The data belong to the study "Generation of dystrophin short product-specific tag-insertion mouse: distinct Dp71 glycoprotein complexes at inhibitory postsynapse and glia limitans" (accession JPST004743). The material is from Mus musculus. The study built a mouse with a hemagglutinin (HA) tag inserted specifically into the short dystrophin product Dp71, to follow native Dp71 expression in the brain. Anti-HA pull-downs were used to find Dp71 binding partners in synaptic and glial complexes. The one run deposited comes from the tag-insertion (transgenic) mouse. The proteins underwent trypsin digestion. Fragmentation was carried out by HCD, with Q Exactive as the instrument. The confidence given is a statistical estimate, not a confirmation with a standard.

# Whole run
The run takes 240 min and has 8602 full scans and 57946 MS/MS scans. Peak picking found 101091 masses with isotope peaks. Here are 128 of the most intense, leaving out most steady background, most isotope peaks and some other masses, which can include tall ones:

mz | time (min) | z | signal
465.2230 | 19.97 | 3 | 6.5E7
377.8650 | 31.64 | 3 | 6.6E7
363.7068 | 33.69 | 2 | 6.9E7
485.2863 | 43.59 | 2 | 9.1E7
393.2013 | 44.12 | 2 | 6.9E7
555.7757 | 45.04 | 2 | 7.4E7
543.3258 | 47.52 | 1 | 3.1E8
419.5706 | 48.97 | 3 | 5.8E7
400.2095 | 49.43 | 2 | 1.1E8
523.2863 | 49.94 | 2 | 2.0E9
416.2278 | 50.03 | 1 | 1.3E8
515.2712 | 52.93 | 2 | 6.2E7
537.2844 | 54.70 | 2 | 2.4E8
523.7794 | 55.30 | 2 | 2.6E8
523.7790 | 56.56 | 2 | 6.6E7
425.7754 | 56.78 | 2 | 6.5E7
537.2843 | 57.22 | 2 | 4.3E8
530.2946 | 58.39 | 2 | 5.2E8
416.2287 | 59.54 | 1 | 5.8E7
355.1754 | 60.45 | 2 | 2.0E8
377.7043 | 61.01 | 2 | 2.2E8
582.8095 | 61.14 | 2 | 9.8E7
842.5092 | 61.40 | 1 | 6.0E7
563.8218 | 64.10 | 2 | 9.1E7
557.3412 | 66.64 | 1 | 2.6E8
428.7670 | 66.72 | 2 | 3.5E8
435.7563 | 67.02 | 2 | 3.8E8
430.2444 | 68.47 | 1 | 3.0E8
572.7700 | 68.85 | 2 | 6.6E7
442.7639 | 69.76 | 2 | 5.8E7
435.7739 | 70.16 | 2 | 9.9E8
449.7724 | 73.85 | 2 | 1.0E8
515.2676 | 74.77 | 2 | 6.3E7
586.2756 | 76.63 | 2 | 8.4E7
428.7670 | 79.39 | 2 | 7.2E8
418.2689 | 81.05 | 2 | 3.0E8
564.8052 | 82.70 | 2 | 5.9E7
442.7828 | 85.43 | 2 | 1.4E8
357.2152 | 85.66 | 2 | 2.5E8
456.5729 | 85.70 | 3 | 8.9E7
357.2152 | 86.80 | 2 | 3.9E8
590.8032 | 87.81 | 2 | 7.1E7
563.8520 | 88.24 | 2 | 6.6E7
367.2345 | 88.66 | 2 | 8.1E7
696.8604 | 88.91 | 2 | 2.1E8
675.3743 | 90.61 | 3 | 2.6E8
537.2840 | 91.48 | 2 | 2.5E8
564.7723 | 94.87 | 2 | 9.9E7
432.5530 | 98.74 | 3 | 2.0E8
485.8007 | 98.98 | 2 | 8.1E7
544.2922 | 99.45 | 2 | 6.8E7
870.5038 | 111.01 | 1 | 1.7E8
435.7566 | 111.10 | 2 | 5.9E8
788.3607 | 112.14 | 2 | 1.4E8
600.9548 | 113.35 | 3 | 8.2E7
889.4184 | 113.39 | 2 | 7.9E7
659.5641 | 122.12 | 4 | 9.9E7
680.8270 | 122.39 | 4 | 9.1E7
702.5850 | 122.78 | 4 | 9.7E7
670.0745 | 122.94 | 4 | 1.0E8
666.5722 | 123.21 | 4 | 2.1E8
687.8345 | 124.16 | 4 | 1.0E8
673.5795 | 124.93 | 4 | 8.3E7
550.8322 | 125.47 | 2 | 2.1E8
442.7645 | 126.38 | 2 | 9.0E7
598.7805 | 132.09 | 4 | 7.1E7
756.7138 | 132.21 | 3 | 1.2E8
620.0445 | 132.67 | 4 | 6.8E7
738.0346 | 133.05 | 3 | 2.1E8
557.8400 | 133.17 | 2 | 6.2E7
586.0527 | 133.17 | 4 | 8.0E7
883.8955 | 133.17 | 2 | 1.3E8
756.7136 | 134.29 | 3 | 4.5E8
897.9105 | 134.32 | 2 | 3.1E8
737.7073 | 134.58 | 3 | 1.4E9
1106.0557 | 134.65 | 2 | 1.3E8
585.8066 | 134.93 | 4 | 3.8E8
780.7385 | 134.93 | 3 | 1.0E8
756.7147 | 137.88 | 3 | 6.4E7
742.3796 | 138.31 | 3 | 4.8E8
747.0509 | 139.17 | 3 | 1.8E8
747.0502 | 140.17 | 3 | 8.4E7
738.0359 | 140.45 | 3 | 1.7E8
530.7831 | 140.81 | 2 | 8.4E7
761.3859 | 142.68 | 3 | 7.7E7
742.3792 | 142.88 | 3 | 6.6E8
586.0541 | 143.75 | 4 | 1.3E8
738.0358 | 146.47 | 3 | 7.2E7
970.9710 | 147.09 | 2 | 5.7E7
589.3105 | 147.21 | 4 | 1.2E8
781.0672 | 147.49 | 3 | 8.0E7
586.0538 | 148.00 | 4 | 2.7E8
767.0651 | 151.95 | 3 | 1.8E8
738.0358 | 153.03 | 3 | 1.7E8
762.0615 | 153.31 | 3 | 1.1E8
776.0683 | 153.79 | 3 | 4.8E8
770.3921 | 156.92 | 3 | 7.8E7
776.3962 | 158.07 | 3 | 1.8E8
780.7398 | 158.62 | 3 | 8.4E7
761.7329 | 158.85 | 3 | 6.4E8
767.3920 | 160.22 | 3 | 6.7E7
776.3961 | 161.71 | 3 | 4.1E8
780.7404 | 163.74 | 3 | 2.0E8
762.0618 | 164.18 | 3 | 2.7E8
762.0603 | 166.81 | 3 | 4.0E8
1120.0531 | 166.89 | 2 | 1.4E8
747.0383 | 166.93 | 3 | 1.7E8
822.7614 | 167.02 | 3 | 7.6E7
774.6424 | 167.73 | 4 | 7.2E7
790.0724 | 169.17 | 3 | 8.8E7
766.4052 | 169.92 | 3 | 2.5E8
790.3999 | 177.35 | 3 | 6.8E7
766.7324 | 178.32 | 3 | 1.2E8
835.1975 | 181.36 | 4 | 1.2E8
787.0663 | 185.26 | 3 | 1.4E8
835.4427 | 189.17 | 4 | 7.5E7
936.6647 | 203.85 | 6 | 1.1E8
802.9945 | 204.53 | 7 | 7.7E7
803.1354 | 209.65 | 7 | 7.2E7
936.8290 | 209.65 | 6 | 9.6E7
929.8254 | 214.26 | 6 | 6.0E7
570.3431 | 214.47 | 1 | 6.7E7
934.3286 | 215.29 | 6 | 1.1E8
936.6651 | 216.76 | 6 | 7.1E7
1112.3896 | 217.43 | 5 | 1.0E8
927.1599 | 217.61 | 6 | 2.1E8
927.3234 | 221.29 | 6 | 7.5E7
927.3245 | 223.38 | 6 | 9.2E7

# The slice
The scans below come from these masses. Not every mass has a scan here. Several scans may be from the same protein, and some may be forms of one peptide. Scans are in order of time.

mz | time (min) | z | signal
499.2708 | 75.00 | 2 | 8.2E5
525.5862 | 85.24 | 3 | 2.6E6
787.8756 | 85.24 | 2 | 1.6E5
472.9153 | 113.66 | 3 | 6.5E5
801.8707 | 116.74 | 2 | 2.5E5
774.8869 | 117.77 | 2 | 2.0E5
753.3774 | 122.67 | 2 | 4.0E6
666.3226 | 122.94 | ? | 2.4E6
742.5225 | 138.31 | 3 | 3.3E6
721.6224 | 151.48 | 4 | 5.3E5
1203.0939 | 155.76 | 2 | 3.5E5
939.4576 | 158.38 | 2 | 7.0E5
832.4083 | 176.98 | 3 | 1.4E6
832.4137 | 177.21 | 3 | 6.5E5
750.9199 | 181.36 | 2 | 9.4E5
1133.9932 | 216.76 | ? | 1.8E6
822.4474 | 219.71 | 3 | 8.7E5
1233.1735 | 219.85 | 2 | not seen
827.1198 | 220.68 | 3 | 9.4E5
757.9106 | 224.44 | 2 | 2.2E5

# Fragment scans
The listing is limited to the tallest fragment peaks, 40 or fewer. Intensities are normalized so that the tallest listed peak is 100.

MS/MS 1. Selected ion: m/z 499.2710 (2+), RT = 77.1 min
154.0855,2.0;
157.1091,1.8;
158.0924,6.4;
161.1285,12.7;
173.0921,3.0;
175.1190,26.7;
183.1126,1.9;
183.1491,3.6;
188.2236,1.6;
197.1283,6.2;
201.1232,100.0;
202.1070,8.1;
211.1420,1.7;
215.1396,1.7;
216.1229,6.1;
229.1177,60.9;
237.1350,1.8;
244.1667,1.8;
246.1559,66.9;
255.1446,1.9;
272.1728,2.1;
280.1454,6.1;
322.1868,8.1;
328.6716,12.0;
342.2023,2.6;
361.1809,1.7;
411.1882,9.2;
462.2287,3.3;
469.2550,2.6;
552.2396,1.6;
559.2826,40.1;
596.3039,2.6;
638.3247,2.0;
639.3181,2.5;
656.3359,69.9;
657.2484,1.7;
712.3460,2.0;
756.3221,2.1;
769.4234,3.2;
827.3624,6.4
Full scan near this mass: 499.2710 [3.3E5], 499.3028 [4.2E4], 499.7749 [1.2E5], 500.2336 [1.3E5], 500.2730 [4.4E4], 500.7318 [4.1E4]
Peak identities: 157.1091 (y1-H2O), 158.0924 (y1-NH3), 175.1190 (y1), 183.1491 (internal LP-CO), 201.1232 (a2), 211.1420 (internal LP), 229.1177 (b2), 246.1559 (y2), 280.1454 (y5²⁺), 328.6716 (y6²⁺), 342.2023 (b3), 361.1809 (y3), 411.1882 (internal PPTD), 462.2287 (y4), 559.2826 (y5), 638.3247 (y6-H2O), 656.3359 (y6), 769.4234 (y7)
Possible sequences:
  DLLPPTDAR	99%
From: Oxysterol-binding protein-related protein 6 (Osbpl6, Q8BXR9)

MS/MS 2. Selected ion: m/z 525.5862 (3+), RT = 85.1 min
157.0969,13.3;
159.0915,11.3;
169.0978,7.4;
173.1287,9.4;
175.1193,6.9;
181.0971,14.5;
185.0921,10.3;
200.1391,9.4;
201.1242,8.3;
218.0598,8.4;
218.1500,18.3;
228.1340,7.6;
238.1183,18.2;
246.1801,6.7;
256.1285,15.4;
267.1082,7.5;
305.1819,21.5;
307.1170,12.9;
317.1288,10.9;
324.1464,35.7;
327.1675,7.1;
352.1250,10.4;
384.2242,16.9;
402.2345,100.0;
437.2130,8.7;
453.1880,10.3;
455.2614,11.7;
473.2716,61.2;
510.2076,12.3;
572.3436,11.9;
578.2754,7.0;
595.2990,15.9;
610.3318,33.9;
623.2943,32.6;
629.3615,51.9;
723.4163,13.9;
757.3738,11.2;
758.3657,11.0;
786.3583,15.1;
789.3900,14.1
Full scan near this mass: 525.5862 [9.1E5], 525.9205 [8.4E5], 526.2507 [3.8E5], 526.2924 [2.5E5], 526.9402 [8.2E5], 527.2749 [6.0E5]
Peak identities: 157.0969 (internal GV), 159.0915 (immonium W), 169.0978 (internal AP), 185.0921 (internal PS), 200.1391 (y2-H2O), 201.1242 (y2-NH3), 218.0598 (internal C[Carbamidomethyl]G), 218.1500 (y2), 228.1340 (y5-H2O²⁺), 238.1183 (internal APS-H2O), 256.1285 (internal APS), 267.1082 (internal HE), 305.1819 (y3), 317.1288 (internal C[Carbamidomethyl]GV), 324.1464 (b2), 327.1675 (internal APSA), 384.2242 (y4-H2O), 402.2345 (y4), 437.2130 (internal HEGL), 453.1880 (b3), 455.2614 (y5-H2O), 473.2716 (y5), 510.2076 (b4), 572.3436 (y6), 595.2990 (a5), 623.2943 (b5), 629.3615 (y7), 758.3657 (a6), 786.3583 (b6), 789.3900 (y8)
Possible sequences:
  WHEGLYC[Carbamidomethyl]GVAPSAK	99%
From: Oxysterol-binding protein-related protein 6 (Osbpl6, Q8BXR9)

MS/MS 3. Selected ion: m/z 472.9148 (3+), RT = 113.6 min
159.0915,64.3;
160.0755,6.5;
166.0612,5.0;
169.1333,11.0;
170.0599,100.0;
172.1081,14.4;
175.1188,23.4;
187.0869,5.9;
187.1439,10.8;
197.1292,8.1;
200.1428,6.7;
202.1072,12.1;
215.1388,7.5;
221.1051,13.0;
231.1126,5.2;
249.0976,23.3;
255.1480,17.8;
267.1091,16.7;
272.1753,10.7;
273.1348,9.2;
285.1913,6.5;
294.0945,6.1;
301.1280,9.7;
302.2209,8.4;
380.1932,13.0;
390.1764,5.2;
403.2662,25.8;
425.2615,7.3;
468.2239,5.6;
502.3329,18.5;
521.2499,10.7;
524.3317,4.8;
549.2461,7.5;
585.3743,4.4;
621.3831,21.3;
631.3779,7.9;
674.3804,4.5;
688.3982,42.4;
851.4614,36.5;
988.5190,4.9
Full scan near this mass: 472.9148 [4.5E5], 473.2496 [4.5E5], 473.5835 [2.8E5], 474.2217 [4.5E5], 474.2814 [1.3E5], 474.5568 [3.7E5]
Peak identities: 159.0915 (immonium W), 172.1081 (y1-NH3), 272.1753 (a2), 285.1913 (y2-NH3), 302.2209 (y2), 380.1932 (internal IEH), 403.2662 (y3), 502.3329 (y4), 631.3779 (y5), 688.3982 (y6), 851.4614 (y7), 988.5190 (y8)
Possible sequences:
  WIEHYGEVTLR[Methyl]	75%
From: Oxysterol-binding protein-related protein 6 (Osbpl6, Q8BXR9), if the peptide is right

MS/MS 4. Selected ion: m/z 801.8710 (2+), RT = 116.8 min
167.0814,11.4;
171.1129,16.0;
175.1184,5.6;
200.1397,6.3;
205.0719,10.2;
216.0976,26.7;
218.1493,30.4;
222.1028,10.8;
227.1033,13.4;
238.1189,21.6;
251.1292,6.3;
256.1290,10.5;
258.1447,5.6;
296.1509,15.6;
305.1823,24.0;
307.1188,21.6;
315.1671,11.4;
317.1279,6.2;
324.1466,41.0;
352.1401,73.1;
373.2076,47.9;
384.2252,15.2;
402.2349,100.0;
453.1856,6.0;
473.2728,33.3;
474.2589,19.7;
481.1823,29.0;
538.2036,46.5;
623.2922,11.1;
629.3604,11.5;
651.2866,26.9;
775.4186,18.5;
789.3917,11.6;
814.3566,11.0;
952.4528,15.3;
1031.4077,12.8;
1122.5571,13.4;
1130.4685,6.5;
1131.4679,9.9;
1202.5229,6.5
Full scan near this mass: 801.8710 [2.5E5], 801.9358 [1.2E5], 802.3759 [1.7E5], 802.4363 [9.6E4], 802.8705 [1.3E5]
Compared with scan 2, this peptide measures about 27.99 Da heavier. The peaks in common include scan 2's y2, y3, y4, y5, y7 and y8. Shifted by that mass: that scan's b2 to 352.1401, b3 to 481.1823, b4 to 538.2036, b5 to 651.2866, b6 to 814.3566.
Peak identities: 171.1129 (internal GL), 200.1397 (y2-H2O), 218.1493 (y2), 238.1189 (internal APS-H2O), 256.1290 (internal APS), 305.1823 (y3), 317.1279 (internal C[Carbamidomethyl]GV), 324.1466 (a2), 352.1401 (b2), 384.2252 (y4-H2O), 402.2349 (y4), 453.1856 (a3), 473.2728 (y5), 481.1823 (b3), 538.2036 (b4), 623.2922 (a5), 629.3604 (y7), 651.2866 (b5), 789.3917 (y8), 814.3566 (b6), 952.4528 (y9), 1031.4077 (b8), 1122.5571 (y11), 1130.4685 (b9)
Possible sequences:
  [Formyl]-WHEGLYC[Carbamidomethyl]GVAPSAK	85%
From: Oxysterol-binding protein-related protein 6 (Osbpl6, Q8BXR9)

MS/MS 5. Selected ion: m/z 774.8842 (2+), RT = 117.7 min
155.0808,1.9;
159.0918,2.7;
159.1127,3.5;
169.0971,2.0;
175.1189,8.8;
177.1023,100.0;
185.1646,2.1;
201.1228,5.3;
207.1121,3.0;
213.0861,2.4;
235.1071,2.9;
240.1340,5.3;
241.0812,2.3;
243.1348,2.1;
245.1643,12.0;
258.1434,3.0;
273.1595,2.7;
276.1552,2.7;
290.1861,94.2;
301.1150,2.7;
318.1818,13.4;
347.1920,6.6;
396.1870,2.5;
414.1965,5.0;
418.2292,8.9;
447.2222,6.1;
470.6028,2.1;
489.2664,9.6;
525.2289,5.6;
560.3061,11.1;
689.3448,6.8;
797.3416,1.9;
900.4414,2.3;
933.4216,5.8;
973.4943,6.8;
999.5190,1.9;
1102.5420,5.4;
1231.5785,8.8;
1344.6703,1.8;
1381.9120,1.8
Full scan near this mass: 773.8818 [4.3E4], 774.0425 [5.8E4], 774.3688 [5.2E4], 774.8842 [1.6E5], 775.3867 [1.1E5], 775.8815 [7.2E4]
Peak identities: 177.1023 (a1), 243.1348 (internal LE), 258.1434 (y2-H2O), 276.1552 (y2), 290.1861 (a2), 301.1150 (internal EGN), 318.1818 (b2), 347.1920 (y3), 414.1965 (internal EGNL), 418.2292 (y4), 447.2222 (b3), 489.2664 (y5), 560.3061 (y6), 689.3448 (y7), 973.4943 (y10), 1102.5420 (y11), 1231.5785 (y12), 1344.6703 (y13)
Possible sequences:
  [Carbamidomethyl]-FLEEGNLEAAAAEK	90%
From: Oxysterol-binding protein-related protein 6 (Osbpl6, Q8BXR9)

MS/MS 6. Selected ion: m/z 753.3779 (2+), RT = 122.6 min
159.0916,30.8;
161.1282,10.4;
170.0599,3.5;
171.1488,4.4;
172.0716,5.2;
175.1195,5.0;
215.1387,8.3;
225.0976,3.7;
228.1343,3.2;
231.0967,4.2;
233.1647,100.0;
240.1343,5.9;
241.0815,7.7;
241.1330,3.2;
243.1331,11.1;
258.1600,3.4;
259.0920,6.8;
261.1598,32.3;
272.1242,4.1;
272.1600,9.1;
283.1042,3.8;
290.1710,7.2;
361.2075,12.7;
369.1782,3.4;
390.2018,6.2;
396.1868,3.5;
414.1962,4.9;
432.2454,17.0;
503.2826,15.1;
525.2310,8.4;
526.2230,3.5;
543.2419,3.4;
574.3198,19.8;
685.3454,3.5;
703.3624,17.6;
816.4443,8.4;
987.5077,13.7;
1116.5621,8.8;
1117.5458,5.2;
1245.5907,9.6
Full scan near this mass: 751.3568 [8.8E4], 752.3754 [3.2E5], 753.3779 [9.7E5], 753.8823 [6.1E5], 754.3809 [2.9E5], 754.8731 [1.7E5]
Peak identities: 161.1282 (y1), 172.0716 (internal GN), 215.1387 (internal LE-CO), 228.1343 (internal NL), 231.0967 (internal EE-CO), 233.1647 (a2), 241.0815 (internal EE-H2O), 243.1331 (internal LE), 259.0920 (internal EE), 261.1598 (b2), 272.1242 (internal EAA), 272.1600 (y2-H2O), 290.1710 (y2), 361.2075 (y3), 390.2018 (b3), 414.1962 (internal EGNL), 432.2454 (y4), 503.2826 (y5), 574.3198 (y6), 685.3454 (y7-H2O), 703.3624 (y7), 816.4443 (y8), 987.5077 (y10), 1116.5621 (y11), 1245.5907 (y12)
Possible sequences:
  FLEEGNLEAAAAEK[Methyl]	50%
  FLEEGNLEAAAAE[Methyl]K	40%
The doubt is over which residue is modified.
From: Oxysterol-binding protein-related protein 6 (Osbpl6, Q8BXR9)

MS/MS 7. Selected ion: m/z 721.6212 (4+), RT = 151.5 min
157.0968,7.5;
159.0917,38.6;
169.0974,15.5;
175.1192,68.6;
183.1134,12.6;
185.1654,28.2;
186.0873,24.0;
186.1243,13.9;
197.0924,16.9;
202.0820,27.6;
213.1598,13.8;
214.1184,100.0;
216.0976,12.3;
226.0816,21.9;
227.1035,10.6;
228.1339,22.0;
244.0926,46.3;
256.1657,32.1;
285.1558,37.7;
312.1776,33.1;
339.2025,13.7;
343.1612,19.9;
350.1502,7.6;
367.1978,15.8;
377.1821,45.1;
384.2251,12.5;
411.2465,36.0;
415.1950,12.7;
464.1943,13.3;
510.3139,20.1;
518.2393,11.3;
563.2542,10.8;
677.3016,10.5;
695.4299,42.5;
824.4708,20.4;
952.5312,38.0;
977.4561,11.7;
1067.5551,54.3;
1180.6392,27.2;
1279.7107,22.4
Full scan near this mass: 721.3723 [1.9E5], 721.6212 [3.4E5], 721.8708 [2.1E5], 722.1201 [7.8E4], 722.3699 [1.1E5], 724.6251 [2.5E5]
Peak identities: 157.0968 (internal GV), 159.0917 (immonium W), 175.1192 (y1), 185.1654 (internal VI-CO), 186.0873 (internal QG), 186.1243 (a2), 197.0924 (b2-NH3), 202.0820 (internal NS), 213.1598 (internal VI), 214.1184 (b2), 216.0976 (internal NE-CO), 226.0816 (internal NE-H2O), 228.1339 (internal VQ), 244.0926 (internal NE), 256.1657 (internal GVV), 285.1558 (internal VQG), 312.1776 (y2), 343.1612 (internal VNE), 350.1502 (internal YW), 377.1821 (b3), 384.2251 (internal VQGV), 411.2465 (y3), 415.1950 (internal NSNV), 464.1943 (internal NYW), 510.3139 (y4), 563.2542 (b4), 677.3016 (b5), 695.4299 (y6), 824.4708 (y7), 952.5312 (y8), 977.4561 (b8), 1067.5551 (y9), 1180.6392 (y10), 1279.7107 (y11)
Possible sequences:
  VNYWNSNVNEVQGVVIDQEGKVVHR picked at isotope +1	90%
From: Oxysterol-binding protein-related protein 6 (Osbpl6, Q8BXR9)

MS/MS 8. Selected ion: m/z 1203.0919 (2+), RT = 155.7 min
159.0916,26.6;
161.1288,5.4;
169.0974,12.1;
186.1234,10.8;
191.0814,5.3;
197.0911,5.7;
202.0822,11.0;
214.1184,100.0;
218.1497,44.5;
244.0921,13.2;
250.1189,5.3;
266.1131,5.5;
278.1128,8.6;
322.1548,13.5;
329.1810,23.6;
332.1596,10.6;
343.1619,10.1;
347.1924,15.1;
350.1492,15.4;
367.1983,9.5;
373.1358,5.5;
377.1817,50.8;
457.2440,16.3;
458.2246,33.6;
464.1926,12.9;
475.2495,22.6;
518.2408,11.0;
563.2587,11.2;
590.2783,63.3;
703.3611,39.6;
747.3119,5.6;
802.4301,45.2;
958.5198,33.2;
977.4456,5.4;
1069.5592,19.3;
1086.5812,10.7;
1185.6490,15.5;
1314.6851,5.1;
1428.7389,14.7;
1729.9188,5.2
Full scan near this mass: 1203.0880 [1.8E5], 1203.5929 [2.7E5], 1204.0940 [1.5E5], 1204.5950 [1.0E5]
Peak identities: no ion series assigned
Possible sequences: no confident match

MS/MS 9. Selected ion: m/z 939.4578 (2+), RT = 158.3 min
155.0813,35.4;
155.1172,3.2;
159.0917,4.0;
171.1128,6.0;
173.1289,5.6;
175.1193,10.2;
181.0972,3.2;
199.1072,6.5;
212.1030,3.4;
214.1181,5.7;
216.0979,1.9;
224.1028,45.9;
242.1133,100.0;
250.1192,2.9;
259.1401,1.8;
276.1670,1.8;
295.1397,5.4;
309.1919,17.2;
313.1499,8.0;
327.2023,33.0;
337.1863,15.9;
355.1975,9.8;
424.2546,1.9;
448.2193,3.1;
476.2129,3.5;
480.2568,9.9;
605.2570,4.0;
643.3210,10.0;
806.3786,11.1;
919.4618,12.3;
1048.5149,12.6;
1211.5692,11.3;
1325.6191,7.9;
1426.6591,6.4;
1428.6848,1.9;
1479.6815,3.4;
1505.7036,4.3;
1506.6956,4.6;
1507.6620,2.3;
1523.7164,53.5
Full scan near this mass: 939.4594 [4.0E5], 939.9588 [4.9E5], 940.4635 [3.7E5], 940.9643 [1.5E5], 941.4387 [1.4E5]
Peak identities: 155.0813 (b2), 171.1128 (internal PT-CO), 175.1193 (y1), 181.0972 (internal PT-H2O), 199.1072 (internal PT), 214.1181 (a3), 216.0979 (internal TN), 224.1028 (b3-H2O), 242.1133 (b3), 259.1401 (y2-NH3), 276.1670 (y2), 295.1397 (internal PTN-H2O), 313.1499 (internal PTN), 327.2023 (a4), 337.1863 (b4-H2O), 355.1975 (b4), 476.2129 (internal PTNY), 480.2568 (y4), 605.2570 (internal PTNYE), 643.3210 (y5), 806.3786 (y6), 919.4618 (y7), 1048.5149 (y8), 1211.5692 (y9), 1325.6191 (y10), 1426.6591 (y11), 1505.7036 (y12-H2O), 1506.6956 (y12-NH3), 1523.7164 (y12)
Possible sequences:
  PGSLPTNYELYYGFTR	99%
From: Oxysterol-binding protein-related protein 6 (Osbpl6, Q8BXR9)

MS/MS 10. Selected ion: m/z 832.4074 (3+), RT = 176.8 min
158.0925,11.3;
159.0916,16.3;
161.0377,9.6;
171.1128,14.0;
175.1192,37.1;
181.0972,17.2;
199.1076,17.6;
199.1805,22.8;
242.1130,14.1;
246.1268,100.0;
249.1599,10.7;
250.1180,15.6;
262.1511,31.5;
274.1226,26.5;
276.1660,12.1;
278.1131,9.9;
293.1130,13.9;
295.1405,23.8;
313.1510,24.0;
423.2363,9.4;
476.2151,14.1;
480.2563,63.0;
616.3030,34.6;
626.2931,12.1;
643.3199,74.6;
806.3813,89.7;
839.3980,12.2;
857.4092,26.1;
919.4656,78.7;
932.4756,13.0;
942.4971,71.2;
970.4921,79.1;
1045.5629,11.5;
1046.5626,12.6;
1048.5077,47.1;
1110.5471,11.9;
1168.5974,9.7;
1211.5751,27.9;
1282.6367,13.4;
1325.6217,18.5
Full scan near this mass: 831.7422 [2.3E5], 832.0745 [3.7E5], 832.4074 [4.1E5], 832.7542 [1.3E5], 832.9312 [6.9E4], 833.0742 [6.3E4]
Peak identities: 158.0925 (y1-NH3), 159.0916 (immonium W), 171.1128 (internal PT-CO), 175.1192 (y1), 181.0972 (internal PT-H2O), 199.1076 (internal PT), 242.1130 (internal PGS), 246.1268 (a2), 250.1180 (internal NY-CO), 274.1226 (b2), 276.1660 (y2), 278.1131 (internal NY), 293.1130 (internal YE), 295.1405 (internal PTN-H2O), 313.1510 (internal PTN), 423.2363 (y3), 476.2151 (internal PTNY), 480.2563 (y4), 616.3030 (b4), 626.2931 (y5-NH3), 643.3199 (y5), 806.3813 (y6), 839.3980 (b7-H2O), 857.4092 (b7), 919.4656 (y7), 942.4971 (a8), 970.4921 (b8), 1048.5077 (y8), 1110.5471 (y18²⁺), 1168.5974 (b10), 1211.5751 (y9), 1282.6367 (b11), 1325.6217 (y10)
Possible sequences:
  C[Carbamidomethyl]IWRPGSLPTNYELYYGFTR picked at isotope +2	99%
From: Oxysterol-binding protein-related protein 6 (Osbpl6, Q8BXR9)

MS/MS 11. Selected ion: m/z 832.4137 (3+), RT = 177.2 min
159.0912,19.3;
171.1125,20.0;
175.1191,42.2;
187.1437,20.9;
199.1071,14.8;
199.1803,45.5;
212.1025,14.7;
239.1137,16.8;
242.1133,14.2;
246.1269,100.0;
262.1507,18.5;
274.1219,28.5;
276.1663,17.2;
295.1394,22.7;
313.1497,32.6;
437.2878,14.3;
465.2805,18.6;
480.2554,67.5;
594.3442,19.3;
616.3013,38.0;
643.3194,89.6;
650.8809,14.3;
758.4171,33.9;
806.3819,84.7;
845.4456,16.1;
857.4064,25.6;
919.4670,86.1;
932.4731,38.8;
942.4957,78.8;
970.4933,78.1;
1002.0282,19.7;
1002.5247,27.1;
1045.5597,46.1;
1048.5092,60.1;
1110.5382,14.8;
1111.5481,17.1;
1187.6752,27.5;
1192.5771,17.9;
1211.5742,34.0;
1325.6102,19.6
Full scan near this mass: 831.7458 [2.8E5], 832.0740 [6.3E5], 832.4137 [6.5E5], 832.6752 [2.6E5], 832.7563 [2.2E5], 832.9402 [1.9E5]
Peak identities: 159.0912 (immonium W), 171.1125 (internal PT-CO), 175.1191 (y1), 199.1071 (internal PT), 242.1133 (internal PGS), 246.1269 (a2), 274.1219 (b2), 276.1663 (y2), 295.1394 (internal PTN-H2O), 313.1497 (internal PTN), 480.2554 (y4), 616.3013 (b4), 643.3194 (y5), 806.3819 (y6), 857.4064 (b7), 919.4670 (y7), 942.4957 (a8), 970.4933 (b8), 1048.5092 (y8), 1110.5382 (y18²⁺), 1211.5742 (y9), 1325.6102 (y10)
Possible sequences:
  C[Carbamidomethyl]IWRPGSLPTNYELYYGFTR picked at isotope +2	99%
From: Oxysterol-binding protein-related protein 6 (Osbpl6, Q8BXR9)

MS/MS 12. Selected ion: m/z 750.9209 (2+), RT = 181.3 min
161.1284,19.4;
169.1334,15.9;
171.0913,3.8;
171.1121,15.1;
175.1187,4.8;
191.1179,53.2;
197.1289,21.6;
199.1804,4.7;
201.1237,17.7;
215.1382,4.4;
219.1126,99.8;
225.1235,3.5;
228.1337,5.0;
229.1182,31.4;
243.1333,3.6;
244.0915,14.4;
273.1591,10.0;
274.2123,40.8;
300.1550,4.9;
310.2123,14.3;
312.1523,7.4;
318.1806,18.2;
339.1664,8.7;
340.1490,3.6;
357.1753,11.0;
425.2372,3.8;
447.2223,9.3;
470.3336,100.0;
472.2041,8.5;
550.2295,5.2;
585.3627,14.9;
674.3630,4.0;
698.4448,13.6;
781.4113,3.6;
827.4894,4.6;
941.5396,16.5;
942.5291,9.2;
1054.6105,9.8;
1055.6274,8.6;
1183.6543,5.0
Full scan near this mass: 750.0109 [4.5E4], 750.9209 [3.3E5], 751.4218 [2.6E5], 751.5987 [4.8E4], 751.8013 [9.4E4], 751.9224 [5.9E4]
Peak identities: no ion series assigned
Possible sequences: no reliable match

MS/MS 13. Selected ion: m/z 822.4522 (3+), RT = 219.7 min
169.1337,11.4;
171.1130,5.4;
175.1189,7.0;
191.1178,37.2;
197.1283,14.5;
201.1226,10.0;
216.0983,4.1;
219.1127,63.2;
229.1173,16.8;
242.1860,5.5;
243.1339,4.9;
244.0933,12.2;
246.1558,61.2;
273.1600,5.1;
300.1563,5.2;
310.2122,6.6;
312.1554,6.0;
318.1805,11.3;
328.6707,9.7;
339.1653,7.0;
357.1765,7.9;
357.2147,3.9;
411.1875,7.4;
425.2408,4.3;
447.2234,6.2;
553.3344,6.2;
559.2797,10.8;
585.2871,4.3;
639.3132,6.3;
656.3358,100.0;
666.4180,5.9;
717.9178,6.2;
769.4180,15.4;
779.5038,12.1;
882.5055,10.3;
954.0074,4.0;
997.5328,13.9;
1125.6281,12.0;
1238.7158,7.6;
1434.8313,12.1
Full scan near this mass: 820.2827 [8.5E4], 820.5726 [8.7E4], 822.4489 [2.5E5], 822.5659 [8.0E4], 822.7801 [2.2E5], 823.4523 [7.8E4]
Compared with scan 1, the neutral mass is about 1467.81 Da heavier. The peaks in common include scan 1's y1, y2, y5, y6, y6²⁺ and y7.
Peak identities: 169.1337 (internal PV-CO), 171.1130 (internal AV), 175.1189 (y1), 191.1178 (a2), 197.1283 (internal PV), 201.1226 (internal VE-CO), 216.0983 (internal NE-CO), 219.1127 (b2), 229.1173 (internal VE), 242.1860 (internal LK), 243.1339 (internal EL), 244.0933 (internal NE), 246.1558 (y2), 300.1563 (internal AVE), 310.2122 (internal PVL), 312.1554 (internal DPV), 318.1805 (b3), 328.6707 (y6²⁺), 339.1653 (internal ELN-H2O), 357.1765 (internal ELN), 357.2147 (internal LKD), 411.1875 (internal PPTD), 425.2408 (internal LDPV), 447.2234 (b4), 553.3344 (internal PVLKD), 559.2797 (y5), 639.3132 (y6-NH3), 656.3358 (y6), 666.4180 (internal PVLKDL), 717.9178 (y13²⁺), 769.4180 (y7), 882.5055 (y8), 997.5328 (y9), 1125.6281 (y10), 1238.7158 (y11), 1434.8313 (y13)
Possible sequences:
  FAVELNELDPVLKDLLPPTDAR	99%
From: Oxysterol-binding protein-related protein 6 (Osbpl6, Q8BXR9)

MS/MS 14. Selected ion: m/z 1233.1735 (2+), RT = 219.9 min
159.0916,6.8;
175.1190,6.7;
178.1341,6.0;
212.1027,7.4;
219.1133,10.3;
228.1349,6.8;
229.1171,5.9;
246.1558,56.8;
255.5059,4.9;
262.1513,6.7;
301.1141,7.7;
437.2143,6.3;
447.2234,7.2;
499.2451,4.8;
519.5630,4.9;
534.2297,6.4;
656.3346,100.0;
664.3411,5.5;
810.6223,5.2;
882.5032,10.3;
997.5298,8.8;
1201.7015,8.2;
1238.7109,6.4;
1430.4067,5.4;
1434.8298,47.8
Same neutral mass as scan 13, in a different charge state and at about the same time. Recurring here: that scan's b4, y1, y2, y6, y8, y9, y11 and y13.
Peak identities: 175.1190 (y1), 219.1133 (b2), 228.1349 (internal LN), 229.1171 (internal VE), 246.1558 (y2), 447.2234 (b4), 656.3346 (y6), 882.5032 (y8), 997.5298 (y9), 1238.7109 (y11), 1434.8298 (y13)
Possible sequences:
  FAVELNELDPVLKDLLPPTDAR	90%
From: Oxysterol-binding protein-related protein 6 (Osbpl6, Q8BXR9)

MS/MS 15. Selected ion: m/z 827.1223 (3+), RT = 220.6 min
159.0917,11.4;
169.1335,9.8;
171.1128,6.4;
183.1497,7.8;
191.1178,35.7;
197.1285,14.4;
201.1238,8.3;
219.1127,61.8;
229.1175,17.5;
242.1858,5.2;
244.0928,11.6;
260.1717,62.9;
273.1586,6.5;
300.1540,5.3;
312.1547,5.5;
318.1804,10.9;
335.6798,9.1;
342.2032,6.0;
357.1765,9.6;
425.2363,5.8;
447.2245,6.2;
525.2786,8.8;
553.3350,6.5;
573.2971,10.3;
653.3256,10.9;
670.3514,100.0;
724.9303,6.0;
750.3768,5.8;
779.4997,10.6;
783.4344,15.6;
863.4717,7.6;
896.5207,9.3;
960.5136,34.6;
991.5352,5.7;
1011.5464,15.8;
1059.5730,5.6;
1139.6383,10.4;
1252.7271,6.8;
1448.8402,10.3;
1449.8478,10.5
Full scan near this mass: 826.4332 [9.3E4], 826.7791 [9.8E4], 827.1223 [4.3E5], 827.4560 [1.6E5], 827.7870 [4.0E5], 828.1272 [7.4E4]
Peak identities: no ion series assigned
Possible sequences: none found

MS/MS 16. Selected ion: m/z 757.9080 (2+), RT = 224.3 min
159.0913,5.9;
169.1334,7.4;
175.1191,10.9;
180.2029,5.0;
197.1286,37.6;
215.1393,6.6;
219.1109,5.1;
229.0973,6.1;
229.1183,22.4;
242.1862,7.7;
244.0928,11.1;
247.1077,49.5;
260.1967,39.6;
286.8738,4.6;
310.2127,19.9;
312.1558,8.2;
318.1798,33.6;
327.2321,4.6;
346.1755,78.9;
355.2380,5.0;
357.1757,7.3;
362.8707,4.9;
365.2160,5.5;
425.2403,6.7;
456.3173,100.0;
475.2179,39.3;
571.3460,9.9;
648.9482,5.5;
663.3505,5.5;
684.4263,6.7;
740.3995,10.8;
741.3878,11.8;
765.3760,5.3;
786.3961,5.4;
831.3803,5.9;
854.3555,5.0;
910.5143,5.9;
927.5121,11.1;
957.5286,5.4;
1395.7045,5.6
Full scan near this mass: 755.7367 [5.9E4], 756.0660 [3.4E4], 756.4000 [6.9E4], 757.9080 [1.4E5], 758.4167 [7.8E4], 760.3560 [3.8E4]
Peak identities: 169.1334 (internal PV-CO), 197.1286 (internal PV), 219.1109 (a2), 229.0973 (b2-H2O), 229.1183 (internal VE), 242.1862 (y2-H2O), 244.0928 (internal NE), 247.1077 (b2), 260.1967 (y2), 310.2127 (internal PVL), 312.1558 (internal DPV), 318.1798 (a3), 346.1755 (b3), 357.1757 (internal ELN), 425.2403 (internal LDPV), 456.3173 (y4), 475.2179 (b4), 571.3460 (y5), 684.4263 (y6), 831.3803 (b7), 927.5121 (y8)
Possible sequences:
  [Formyl]-FAVELNELDPVLK	90%
From: Oxysterol-binding protein-related protein 6 (Osbpl6, Q8BXR9)

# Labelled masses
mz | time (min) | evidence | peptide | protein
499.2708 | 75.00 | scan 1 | DLLPPTDAR | Osbpl6
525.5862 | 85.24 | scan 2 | WHEGLYC[Carbamidomethyl]GVAPSAK | Osbpl6
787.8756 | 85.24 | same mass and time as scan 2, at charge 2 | WHEGLYC[Carbamidomethyl]GVAPSAK | Osbpl6
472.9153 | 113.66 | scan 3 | WIEHYGEVTLR[Methyl] (uncertain) | Osbpl6, if the peptide is right
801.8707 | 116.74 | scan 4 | [Formyl]-WHEGLYC[Carbamidomethyl]GVAPSAK | Osbpl6
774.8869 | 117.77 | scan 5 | [Carbamidomethyl]-FLEEGNLEAAAAEK | Osbpl6
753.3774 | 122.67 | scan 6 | FLEEGNLEAAAAEK[Methyl] (site uncertain) | Osbpl6
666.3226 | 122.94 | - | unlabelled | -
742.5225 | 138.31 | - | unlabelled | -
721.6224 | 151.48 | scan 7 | VNYWNSNVNEVQGVVIDQEGKVVHR picked at isotope +1 | Osbpl6
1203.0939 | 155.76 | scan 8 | unlabelled | -
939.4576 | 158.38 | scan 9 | PGSLPTNYELYYGFTR | Osbpl6
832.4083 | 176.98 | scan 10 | C[Carbamidomethyl]IWRPGSLPTNYELYYGFTR picked at isotope +2 | Osbpl6
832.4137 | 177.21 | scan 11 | C[Carbamidomethyl]IWRPGSLPTNYELYYGFTR picked at isotope +2 | Osbpl6
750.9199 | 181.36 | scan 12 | unlabelled | -
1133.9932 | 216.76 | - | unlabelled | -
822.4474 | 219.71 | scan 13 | FAVELNELDPVLKDLLPPTDAR | Osbpl6
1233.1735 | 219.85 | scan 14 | FAVELNELDPVLKDLLPPTDAR | Osbpl6
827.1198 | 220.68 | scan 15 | unlabelled | -
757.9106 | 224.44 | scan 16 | [Formyl]-FAVELNELDPVLK | Osbpl6

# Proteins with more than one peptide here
- Scans 1, 2, 4, 5, 6, 7, 9, 10, 11, 13, 14 and 16: 8 peptides of Oxysterol-binding protein-related protein 6 (Osbpl6, Q8BXR9). These scans cover residues 793-817, 822-877 and 884-897 of its 959 residues. Scan 3 may belong here too.